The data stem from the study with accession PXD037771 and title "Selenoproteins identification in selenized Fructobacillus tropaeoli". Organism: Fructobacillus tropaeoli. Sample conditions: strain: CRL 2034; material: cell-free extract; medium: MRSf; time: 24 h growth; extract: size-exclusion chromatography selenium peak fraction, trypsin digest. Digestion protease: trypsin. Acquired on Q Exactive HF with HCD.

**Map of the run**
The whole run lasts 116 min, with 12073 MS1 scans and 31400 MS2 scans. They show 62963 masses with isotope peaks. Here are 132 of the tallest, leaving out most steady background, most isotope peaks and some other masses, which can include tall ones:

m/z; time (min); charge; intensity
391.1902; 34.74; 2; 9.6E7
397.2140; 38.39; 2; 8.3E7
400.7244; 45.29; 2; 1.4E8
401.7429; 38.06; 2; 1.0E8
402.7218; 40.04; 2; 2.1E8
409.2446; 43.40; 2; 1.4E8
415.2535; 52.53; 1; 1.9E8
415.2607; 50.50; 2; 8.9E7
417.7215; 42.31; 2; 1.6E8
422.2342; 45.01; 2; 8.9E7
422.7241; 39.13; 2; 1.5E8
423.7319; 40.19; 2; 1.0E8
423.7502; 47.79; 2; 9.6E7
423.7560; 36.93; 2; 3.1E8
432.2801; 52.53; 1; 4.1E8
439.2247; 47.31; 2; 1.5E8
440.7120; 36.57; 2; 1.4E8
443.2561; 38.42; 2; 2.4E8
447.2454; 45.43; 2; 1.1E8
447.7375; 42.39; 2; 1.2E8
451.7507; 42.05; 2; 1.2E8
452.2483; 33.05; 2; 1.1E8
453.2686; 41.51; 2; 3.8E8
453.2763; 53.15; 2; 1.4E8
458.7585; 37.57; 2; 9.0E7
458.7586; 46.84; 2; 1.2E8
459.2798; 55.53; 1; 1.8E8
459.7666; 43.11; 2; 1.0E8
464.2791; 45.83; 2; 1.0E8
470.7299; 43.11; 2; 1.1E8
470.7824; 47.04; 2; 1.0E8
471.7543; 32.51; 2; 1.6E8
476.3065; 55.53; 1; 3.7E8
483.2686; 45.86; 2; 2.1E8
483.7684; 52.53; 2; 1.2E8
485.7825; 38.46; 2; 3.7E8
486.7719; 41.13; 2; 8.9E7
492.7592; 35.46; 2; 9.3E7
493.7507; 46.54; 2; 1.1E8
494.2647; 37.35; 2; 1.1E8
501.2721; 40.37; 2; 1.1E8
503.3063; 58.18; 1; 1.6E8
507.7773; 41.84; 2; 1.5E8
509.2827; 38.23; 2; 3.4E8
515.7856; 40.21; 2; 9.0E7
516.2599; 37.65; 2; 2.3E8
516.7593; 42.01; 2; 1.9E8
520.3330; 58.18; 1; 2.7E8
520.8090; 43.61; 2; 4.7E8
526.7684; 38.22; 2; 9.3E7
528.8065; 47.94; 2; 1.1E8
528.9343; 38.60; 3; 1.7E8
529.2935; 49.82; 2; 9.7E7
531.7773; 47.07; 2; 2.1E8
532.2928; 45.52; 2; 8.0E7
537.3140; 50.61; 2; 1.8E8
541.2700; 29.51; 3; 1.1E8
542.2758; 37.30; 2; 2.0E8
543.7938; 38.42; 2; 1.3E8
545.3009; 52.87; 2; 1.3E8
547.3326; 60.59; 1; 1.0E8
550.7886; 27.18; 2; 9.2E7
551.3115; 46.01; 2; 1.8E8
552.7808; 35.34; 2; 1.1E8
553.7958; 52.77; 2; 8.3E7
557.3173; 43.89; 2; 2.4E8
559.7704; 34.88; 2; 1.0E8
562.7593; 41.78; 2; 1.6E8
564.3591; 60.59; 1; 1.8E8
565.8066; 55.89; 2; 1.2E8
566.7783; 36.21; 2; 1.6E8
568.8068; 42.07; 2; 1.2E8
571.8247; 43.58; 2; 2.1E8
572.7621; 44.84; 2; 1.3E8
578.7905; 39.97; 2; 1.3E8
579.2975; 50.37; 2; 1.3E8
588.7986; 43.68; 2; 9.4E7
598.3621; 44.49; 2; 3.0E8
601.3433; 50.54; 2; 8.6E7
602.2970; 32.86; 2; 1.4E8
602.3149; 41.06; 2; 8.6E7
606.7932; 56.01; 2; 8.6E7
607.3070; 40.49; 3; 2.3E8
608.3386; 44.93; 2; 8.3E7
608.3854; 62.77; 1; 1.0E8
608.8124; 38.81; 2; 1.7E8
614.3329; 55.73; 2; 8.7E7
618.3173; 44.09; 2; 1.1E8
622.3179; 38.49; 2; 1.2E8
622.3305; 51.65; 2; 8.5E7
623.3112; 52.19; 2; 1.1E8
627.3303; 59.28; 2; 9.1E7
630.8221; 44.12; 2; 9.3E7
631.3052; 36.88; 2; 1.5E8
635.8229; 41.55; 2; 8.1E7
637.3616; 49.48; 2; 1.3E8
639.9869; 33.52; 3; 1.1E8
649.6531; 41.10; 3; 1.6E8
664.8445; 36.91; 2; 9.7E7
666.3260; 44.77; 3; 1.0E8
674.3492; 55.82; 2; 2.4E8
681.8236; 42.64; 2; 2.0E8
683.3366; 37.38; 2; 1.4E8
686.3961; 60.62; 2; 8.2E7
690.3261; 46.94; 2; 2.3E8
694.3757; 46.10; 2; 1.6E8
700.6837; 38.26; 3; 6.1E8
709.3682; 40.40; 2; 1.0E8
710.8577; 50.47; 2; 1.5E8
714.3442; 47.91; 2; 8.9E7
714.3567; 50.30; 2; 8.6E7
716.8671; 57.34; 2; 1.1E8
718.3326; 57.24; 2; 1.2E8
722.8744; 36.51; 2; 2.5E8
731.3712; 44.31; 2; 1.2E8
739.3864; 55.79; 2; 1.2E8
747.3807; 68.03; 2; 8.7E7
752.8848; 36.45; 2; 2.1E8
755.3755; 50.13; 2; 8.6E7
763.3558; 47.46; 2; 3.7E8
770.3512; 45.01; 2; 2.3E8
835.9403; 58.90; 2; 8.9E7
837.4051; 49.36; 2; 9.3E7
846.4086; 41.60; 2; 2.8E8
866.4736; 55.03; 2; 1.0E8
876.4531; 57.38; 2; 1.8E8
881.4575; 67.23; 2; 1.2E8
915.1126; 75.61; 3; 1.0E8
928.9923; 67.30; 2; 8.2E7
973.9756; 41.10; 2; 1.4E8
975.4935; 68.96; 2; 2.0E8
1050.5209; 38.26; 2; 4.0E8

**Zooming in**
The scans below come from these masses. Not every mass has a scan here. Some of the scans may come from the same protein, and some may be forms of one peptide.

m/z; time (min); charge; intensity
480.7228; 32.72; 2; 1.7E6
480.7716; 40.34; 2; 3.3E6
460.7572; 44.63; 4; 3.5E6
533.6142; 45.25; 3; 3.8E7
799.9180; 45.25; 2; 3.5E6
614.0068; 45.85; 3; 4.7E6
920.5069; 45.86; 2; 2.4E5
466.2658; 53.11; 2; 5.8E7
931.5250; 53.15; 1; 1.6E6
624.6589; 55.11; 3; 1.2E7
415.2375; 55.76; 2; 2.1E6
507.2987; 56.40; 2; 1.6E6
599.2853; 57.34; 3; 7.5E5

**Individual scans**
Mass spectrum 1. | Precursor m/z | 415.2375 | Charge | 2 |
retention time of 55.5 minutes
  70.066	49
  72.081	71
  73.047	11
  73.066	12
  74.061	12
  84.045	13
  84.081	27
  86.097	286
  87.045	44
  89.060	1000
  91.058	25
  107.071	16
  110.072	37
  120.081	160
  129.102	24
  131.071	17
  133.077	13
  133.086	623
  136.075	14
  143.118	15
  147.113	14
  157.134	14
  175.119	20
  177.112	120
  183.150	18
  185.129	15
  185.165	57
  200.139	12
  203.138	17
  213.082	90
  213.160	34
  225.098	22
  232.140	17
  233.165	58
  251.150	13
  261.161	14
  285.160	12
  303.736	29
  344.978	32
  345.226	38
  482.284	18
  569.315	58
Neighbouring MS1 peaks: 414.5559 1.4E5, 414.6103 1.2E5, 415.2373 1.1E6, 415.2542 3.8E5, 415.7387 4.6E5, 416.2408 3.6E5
Suggested sequence: LFSHLGR
Confidence: likely
Competing matches: none
Protein: Phosphoglycerate kinase (pgk, A0A3F3H4C0), if the peptide is right
Fragment matches: {"86.097": "immonium L/I", "120.081": "immonium F", "233.165": "a2", "569.315": "y5", "345.226": "y3", "110.072": "immonium H", "175.119": "y1", "482.284": "y4", "232.140": "y2", "261.161": "b2", "285.160": "y5^2"}

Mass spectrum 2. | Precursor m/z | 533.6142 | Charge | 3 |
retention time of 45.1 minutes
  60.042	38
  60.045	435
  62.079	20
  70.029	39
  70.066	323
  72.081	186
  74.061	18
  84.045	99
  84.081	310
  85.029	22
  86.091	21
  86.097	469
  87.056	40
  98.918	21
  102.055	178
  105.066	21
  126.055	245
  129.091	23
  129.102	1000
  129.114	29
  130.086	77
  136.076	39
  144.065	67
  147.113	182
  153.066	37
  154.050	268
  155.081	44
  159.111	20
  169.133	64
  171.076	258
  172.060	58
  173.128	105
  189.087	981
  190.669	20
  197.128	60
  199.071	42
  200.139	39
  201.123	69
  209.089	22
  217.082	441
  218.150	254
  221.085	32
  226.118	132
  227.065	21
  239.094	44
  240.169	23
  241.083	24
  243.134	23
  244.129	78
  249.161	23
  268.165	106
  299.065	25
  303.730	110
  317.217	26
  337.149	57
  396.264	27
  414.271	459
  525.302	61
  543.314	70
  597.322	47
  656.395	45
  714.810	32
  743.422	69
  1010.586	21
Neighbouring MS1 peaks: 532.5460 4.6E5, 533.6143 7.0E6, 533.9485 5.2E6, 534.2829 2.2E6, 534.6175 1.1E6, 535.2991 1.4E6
Suggested sequence: SEEDKPGLSLEPVAK
Confidence: near certain
Competing matches: none
Protein: Phosphoglycerate kinase (pgk, A0A3F3H4C0)
Fragment matches: {"129.102": "y1-18", "189.087": "a2", "86.097": "immonium L/I", "414.271": "y4", "217.082": "b2", "60.045": "a1", "70.066": "immonium P", "84.081": "immonium K-17", "218.150": "y2", "72.081": "immonium V", "147.113": "y1", "102.055": "immonium E", "268.165": "internal PGL", "84.045": "immonium E-18", "244.129": "internal DK", "130.086": "y1-17", "543.314": "y5", "743.422": "y7", "201.123": "y2-17", "169.133": "internal PV-28", "525.302": "y5-18", "197.128": "internal PV", "597.322": "internal PGLSLE", "656.395": "y6", "155.081": "internal PG", "199.071": "b2-18", "200.139": "y2-18", "396.264": "y4-18", "317.217": "y3", "243.134": "internal LE", "1010.586": "y10", "159.111": "y3^2", "74.061": "y1^2"}

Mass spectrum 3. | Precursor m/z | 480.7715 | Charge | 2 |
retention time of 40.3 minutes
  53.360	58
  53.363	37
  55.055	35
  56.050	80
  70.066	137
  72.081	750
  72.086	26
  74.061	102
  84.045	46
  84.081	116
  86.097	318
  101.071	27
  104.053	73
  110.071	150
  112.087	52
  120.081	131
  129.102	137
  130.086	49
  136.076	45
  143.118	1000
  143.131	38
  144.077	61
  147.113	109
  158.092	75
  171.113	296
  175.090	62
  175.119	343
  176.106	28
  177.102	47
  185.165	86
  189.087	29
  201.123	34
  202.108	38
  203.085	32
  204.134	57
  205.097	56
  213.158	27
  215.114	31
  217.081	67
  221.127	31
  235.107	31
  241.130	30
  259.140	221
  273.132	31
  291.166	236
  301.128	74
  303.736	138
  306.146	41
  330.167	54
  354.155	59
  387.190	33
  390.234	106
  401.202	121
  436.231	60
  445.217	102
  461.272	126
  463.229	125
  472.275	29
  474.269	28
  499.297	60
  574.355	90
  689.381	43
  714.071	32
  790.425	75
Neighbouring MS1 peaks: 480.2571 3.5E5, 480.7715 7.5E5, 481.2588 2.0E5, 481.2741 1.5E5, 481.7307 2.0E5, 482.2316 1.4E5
Suggested sequence: AVTDLAVSGK
Confidence: near certain
Competing matches: none
Protein: Phosphoglycerate kinase (pgk, A0A3F3H4C0)
Fragment matches: {"143.118": "a2", "72.081": "immonium V", "86.097": "immonium L/I", "171.113": "b2", "291.166": "y3", "129.102": "y1-18", "461.272": "y5", "401.202": "internal TDLA", "84.081": "immonium K-17", "147.113": "y1", "390.234": "y4", "74.061": "immonium T", "574.355": "y6", "790.425": "y8", "217.081": "internal TD", "204.134": "y2", "330.167": "internal TDL", "130.086": "y1-17", "689.381": "y7", "201.123": "internal VT", "387.190": "b4", "189.087": "internal TD-28"}

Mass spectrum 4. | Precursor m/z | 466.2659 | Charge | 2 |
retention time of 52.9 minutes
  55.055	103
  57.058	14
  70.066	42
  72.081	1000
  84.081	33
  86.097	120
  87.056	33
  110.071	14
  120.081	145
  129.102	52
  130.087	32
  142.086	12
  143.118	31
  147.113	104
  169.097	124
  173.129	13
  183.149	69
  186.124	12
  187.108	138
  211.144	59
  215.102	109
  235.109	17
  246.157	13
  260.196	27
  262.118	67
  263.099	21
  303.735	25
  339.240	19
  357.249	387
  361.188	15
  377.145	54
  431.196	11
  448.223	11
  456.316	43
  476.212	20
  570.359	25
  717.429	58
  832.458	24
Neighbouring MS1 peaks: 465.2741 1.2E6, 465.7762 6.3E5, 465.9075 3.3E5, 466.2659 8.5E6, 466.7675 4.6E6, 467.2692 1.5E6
Suggested sequence: VDFNVPIK
Confidence: near certain
Competing matches: none
Protein: Phosphoglycerate kinase (pgk, A0A3F3H4C0)
Fragment matches: {"72.081": "immonium V", "357.249": "y3", "120.081": "immonium F", "187.108": "a2", "86.097": "immonium L/I", "215.102": "b2", "147.113": "y1", "183.149": "internal PI-28", "262.118": "internal FN", "211.144": "internal PI", "717.429": "y6", "377.145": "internal DFN", "129.102": "y1-18", "456.316": "y4", "70.066": "immonium P", "84.081": "immonium K-17", "87.056": "immonium N", "130.087": "y1-17", "260.196": "y2", "570.359": "y5", "832.458": "y7", "476.212": "b4", "339.240": "y3-18", "361.188": "internal FNV"}

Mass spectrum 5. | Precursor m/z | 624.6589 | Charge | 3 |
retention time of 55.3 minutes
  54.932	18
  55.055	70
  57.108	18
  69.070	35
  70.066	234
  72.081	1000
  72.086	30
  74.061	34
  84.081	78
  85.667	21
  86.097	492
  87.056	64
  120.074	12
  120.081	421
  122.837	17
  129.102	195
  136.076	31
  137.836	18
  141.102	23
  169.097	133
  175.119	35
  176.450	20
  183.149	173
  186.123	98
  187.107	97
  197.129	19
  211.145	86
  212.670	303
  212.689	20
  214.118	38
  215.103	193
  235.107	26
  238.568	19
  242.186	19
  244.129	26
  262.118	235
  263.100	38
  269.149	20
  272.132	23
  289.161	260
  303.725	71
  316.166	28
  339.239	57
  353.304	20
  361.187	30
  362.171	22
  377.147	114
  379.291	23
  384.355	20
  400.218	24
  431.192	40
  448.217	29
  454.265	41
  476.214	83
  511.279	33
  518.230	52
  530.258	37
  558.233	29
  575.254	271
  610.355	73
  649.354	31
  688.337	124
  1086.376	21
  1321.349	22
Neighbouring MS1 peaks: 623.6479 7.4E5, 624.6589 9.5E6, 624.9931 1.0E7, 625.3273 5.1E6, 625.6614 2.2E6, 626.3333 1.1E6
Suggested sequence: VDFNVPIKDGVIGNDNR
Confidence: near certain
Competing matches: none
Protein: Phosphoglycerate kinase (pgk, A0A3F3H4C0)
Fragment matches: {"72.081": "immonium V", "86.097": "immonium L/I", "120.081": "immonium F", "575.254": "y5", "289.161": "y2", "262.118": "internal FN", "70.066": "immonium P", "215.103": "b2", "183.149": "internal PI-28", "688.337": "y6", "377.147": "internal DFN", "186.123": "internal NV-28", "187.107": "a2", "211.145": "internal PI", "476.214": "b4", "84.081": "immonium K-17", "610.355": "internal PIKDGV", "87.056": "immonium N", "339.239": "internal PIK", "518.230": "y4", "454.265": "internal PIKD", "214.118": "internal NV", "175.119": "y1", "361.187": "internal FNV", "448.217": "a4", "244.129": "internal KD", "400.218": "internal KDGV", "272.132": "y2-17", "362.171": "b3", "197.129": "internal VP", "242.186": "internal IK"}

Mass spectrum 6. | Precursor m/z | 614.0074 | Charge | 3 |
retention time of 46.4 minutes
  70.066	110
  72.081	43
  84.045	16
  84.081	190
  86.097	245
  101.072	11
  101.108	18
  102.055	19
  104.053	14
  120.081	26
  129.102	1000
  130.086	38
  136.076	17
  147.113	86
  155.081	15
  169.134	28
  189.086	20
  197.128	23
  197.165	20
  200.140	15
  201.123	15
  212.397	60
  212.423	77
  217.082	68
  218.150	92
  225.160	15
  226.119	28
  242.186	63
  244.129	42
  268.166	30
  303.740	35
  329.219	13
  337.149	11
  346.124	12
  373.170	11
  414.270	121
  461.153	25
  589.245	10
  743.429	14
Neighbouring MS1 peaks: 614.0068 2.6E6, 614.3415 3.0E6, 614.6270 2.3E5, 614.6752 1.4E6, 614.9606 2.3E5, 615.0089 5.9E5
Compared with scan 2, the neutral mass is about 241.18 Da heavier. Recurring here: that scan's y1, y2, y4 and y7.
Suggested sequence: IKSEEDKPGLSLEPVAK
Confidence: very likely
Competing matches: none
Protein: Phosphoglycerate kinase (pgk, A0A3F3H4C0)
Fragment matches: {"129.102": "y1-18", "86.097": "immonium L/I", "84.081": "immonium K-17", "414.270": "y4", "70.066": "immonium P", "218.150": "y2", "147.113": "y1", "242.186": "b2", "72.081": "immonium V", "130.086": "y1-17", "268.166": "internal PGL", "461.153": "internal SEED", "102.055": "immonium E", "101.108": "immonium K", "84.045": "immonium E-18", "225.160": "b2-17", "200.140": "y2-18", "201.123": "y2-17", "743.429": "y7", "329.219": "b3", "346.124": "internal SEE", "373.170": "internal EDK"}

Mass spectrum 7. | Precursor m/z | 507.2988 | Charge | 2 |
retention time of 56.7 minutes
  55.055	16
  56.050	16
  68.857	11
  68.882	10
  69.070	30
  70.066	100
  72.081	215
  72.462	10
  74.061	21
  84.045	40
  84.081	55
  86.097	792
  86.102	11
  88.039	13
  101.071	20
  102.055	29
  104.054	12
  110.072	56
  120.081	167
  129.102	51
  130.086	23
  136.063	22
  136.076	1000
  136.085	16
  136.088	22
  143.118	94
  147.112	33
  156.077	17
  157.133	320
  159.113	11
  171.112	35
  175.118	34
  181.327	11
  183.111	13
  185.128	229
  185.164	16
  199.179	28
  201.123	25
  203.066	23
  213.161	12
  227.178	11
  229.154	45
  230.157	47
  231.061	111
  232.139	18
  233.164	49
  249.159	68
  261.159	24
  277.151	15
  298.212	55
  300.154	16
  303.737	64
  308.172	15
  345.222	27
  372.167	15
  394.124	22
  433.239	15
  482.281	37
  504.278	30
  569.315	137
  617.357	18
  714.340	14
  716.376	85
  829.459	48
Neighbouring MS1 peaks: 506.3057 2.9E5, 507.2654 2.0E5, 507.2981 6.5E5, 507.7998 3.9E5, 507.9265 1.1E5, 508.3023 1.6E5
Suggested sequence: AILFSHLGR
Confidence: near certain
Competing matches: none
Protein: Phosphoglycerate kinase (pgk, A0A3F3H4C0)
Fragment matches: {"86.097": "immonium L/I", "157.133": "a2", "185.128": "b2", "120.081": "immonium F", "569.315": "y5", "143.118": "internal LG-28", "716.376": "y6", "110.072": "immonium H", "298.212": "b3", "233.164": "internal LF-28", "829.459": "y7", "482.281": "y4", "171.112": "internal LG", "175.118": "y1", "345.222": "y3", "261.159": "internal LF", "232.139": "y2", "308.172": "internal HLG", "372.167": "internal FSH"}

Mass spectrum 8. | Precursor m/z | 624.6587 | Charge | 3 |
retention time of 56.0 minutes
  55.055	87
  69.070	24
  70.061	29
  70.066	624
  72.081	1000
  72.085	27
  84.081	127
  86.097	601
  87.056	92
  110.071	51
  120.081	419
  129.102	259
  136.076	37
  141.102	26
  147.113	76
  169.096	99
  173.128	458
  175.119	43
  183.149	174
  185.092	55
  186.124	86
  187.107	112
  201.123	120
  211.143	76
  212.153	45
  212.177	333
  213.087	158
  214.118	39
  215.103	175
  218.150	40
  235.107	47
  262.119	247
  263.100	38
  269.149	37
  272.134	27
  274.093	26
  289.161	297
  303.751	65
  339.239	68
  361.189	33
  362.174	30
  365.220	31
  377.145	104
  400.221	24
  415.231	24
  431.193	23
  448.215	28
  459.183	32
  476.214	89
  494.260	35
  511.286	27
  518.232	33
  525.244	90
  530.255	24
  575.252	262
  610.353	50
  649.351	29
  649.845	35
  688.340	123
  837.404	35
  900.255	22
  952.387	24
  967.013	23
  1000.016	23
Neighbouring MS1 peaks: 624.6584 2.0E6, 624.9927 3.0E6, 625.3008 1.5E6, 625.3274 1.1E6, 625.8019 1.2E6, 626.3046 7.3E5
Same precursor as scan 5. Shared peaks include that scan's b2, b3, b4, y1, y2, y4, y5 and y6.
Suggested sequence: VDFNVPIKDGVIGNDNR
Confidence: near certain
Competing matches: none
Protein: Phosphoglycerate kinase (pgk, A0A3F3H4C0)
Fragment matches: {"72.081": "immonium V", "70.066": "immonium P", "86.097": "immonium L/I", "120.081": "immonium F", "289.161": "y2", "575.252": "y5", "262.119": "internal FN", "215.103": "b2", "183.149": "internal PI-28", "84.081": "immonium K-17", "688.340": "y6", "187.107": "a2", "377.145": "internal DFN", "87.056": "immonium N", "476.214": "b4", "186.124": "internal NV-28", "211.143": "internal PI", "339.239": "internal PIK", "610.353": "internal PIKDGV", "235.107": "internal DF-28", "175.119": "y1", "214.118": "internal NV", "263.100": "internal DF", "518.232": "y4", "361.189": "internal FNV", "459.183": "b4-17", "362.174": "b3", "511.286": "internal PIKDG", "272.134": "y2-17", "400.221": "internal KDGV"}

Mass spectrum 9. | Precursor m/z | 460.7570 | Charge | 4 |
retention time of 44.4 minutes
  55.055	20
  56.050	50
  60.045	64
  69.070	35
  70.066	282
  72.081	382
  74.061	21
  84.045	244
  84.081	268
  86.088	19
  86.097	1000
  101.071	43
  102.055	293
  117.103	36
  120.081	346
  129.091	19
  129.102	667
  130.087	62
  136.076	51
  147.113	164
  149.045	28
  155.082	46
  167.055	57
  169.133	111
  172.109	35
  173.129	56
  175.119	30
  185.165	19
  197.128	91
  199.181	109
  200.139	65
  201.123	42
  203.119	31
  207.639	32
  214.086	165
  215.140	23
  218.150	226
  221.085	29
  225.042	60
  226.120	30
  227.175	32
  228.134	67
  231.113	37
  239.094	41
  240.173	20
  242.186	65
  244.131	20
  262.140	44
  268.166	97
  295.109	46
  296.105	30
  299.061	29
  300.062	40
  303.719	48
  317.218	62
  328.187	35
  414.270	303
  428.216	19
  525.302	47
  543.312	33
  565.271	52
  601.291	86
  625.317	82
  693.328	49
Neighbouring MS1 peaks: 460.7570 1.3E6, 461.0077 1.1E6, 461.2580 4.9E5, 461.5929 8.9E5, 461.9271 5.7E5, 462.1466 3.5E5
The same neutral mass as scan 6, in a different charge state, but 2 min earlier. The peaks in common include scan 6's b2, y1, y2 and y4.
Suggested sequence: IKSEEDKPGLSLEPVAK
Confidence: very likely
Competing matches: none
Protein: Phosphoglycerate kinase (pgk, A0A3F3H4C0)
Fragment matches: {"86.097": "immonium L/I", "129.102": "y1-18", "72.081": "immonium V", "414.270": "y4", "102.055": "immonium E", "70.066": "immonium P", "84.081": "immonium K-17", "84.045": "immonium E-18", "218.150": "y2", "147.113": "y1", "169.133": "internal PV-28", "268.166": "internal PGL", "197.128": "internal PV", "200.139": "y2-18", "242.186": "b2", "60.045": "immonium S", "317.218": "y3", "130.087": "y1-17", "525.302": "y5-18", "155.082": "internal PG", "201.123": "y2-17", "543.312": "y5", "207.639": "y4^2", "74.061": "y1^2"}

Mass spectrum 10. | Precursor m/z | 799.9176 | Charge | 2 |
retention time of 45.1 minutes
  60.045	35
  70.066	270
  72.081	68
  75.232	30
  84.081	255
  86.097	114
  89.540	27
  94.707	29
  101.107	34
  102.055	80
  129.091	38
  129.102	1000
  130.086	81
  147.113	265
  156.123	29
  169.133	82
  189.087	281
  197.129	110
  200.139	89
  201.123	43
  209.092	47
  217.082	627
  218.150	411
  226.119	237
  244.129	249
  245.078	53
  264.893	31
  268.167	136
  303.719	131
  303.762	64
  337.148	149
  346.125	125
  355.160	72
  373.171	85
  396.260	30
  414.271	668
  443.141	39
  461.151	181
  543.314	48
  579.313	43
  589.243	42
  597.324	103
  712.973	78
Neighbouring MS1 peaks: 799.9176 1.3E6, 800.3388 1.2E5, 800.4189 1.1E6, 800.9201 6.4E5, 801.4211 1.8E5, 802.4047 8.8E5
Same neutral mass as scan 2, at another charge and at about the same time. The peaks in common include scan 2's b2, y1, y2, y4 and y5.
Suggested sequence: SEEDKPGLSLEPVAK
Confidence: near certain
Competing matches: none
Protein: Phosphoglycerate kinase (pgk, A0A3F3H4C0)
Fragment matches: {"129.102": "y1-18", "414.271": "y4", "217.082": "b2", "218.150": "y2", "189.087": "a2", "70.066": "immonium P", "147.113": "y1", "84.081": "immonium K-17", "244.129": "internal DK", "461.151": "b4", "268.167": "internal PGL", "346.125": "b3", "86.097": "immonium L/I", "197.129": "internal PV", "597.324": "internal PGLSLE", "200.139": "y2-18", "373.171": "internal EDK", "169.133": "internal PV-28", "130.086": "y1-17", "102.055": "immonium E", "355.160": "internal EDK-18", "72.081": "immonium V", "245.078": "internal ED", "543.314": "y5", "201.123": "y2-17", "589.243": "b5", "443.141": "b4-18", "60.045": "a1", "101.107": "immonium K", "396.260": "y4-18"}

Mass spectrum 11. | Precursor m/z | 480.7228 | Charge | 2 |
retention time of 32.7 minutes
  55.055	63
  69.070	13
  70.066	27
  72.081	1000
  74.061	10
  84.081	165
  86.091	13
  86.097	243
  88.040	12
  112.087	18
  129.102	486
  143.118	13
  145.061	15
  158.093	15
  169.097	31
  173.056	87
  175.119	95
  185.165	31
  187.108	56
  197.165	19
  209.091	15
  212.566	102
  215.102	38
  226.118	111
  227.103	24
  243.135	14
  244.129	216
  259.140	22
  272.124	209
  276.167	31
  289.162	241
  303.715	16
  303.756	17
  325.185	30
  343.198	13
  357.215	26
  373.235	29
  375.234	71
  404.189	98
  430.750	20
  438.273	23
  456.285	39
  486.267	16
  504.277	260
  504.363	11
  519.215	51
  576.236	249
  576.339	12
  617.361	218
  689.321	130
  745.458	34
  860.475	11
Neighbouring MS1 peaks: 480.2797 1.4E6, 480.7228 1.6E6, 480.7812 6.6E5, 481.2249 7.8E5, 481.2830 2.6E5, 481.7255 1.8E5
Suggested sequence: DGVIGN[Deamidated]DNR
Confidence: near certain
Competing matches: none
Protein: Phosphoglycerate kinase (pgk, A0A3F3H4C0)
Fragment matches: {"72.081": "immonium V", "576.236": "y5", "86.097": "immonium L/I", "289.162": "y2", "244.129": "a3", "272.124": "b3", "689.321": "y6", "404.189": "y3", "175.119": "y1", "173.056": "b2", "519.215": "y4", "112.087": "immonium R-17", "145.061": "a2", "158.093": "y1-17", "88.040": "a1"}

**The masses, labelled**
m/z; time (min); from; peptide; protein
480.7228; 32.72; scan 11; DGVIGN[Deamidated]DNR; pgk
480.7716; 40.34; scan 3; AVTDLAVSGK; pgk
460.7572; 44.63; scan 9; IKSEEDKPGLSLEPVAK; pgk
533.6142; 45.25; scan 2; SEEDKPGLSLEPVAK; pgk
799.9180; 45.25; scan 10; SEEDKPGLSLEPVAK; pgk
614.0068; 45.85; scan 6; IKSEEDKPGLSLEPVAK; pgk
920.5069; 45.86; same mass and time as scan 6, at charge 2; IKSEEDKPGLSLEPVAK; pgk
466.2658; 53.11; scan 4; VDFNVPIK; pgk
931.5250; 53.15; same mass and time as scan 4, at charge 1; VDFNVPIK; pgk
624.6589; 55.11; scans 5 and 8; VDFNVPIKDGVIGNDNR; pgk
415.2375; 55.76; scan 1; LFSHLGR (uncertain); pgk, if the peptide is right
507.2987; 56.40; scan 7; AILFSHLGR; pgk
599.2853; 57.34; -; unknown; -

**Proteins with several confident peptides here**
- Scans 2, 3, 4, 5, 6, 7, 8, 9, 10 and 11: 7 peptides of Phosphoglycerate kinase (pgk, A0A3F3H4C0). These scans cover residues 5-14, 20-36 and 54-79 of its 405 residues. Scan 1 may belong here too.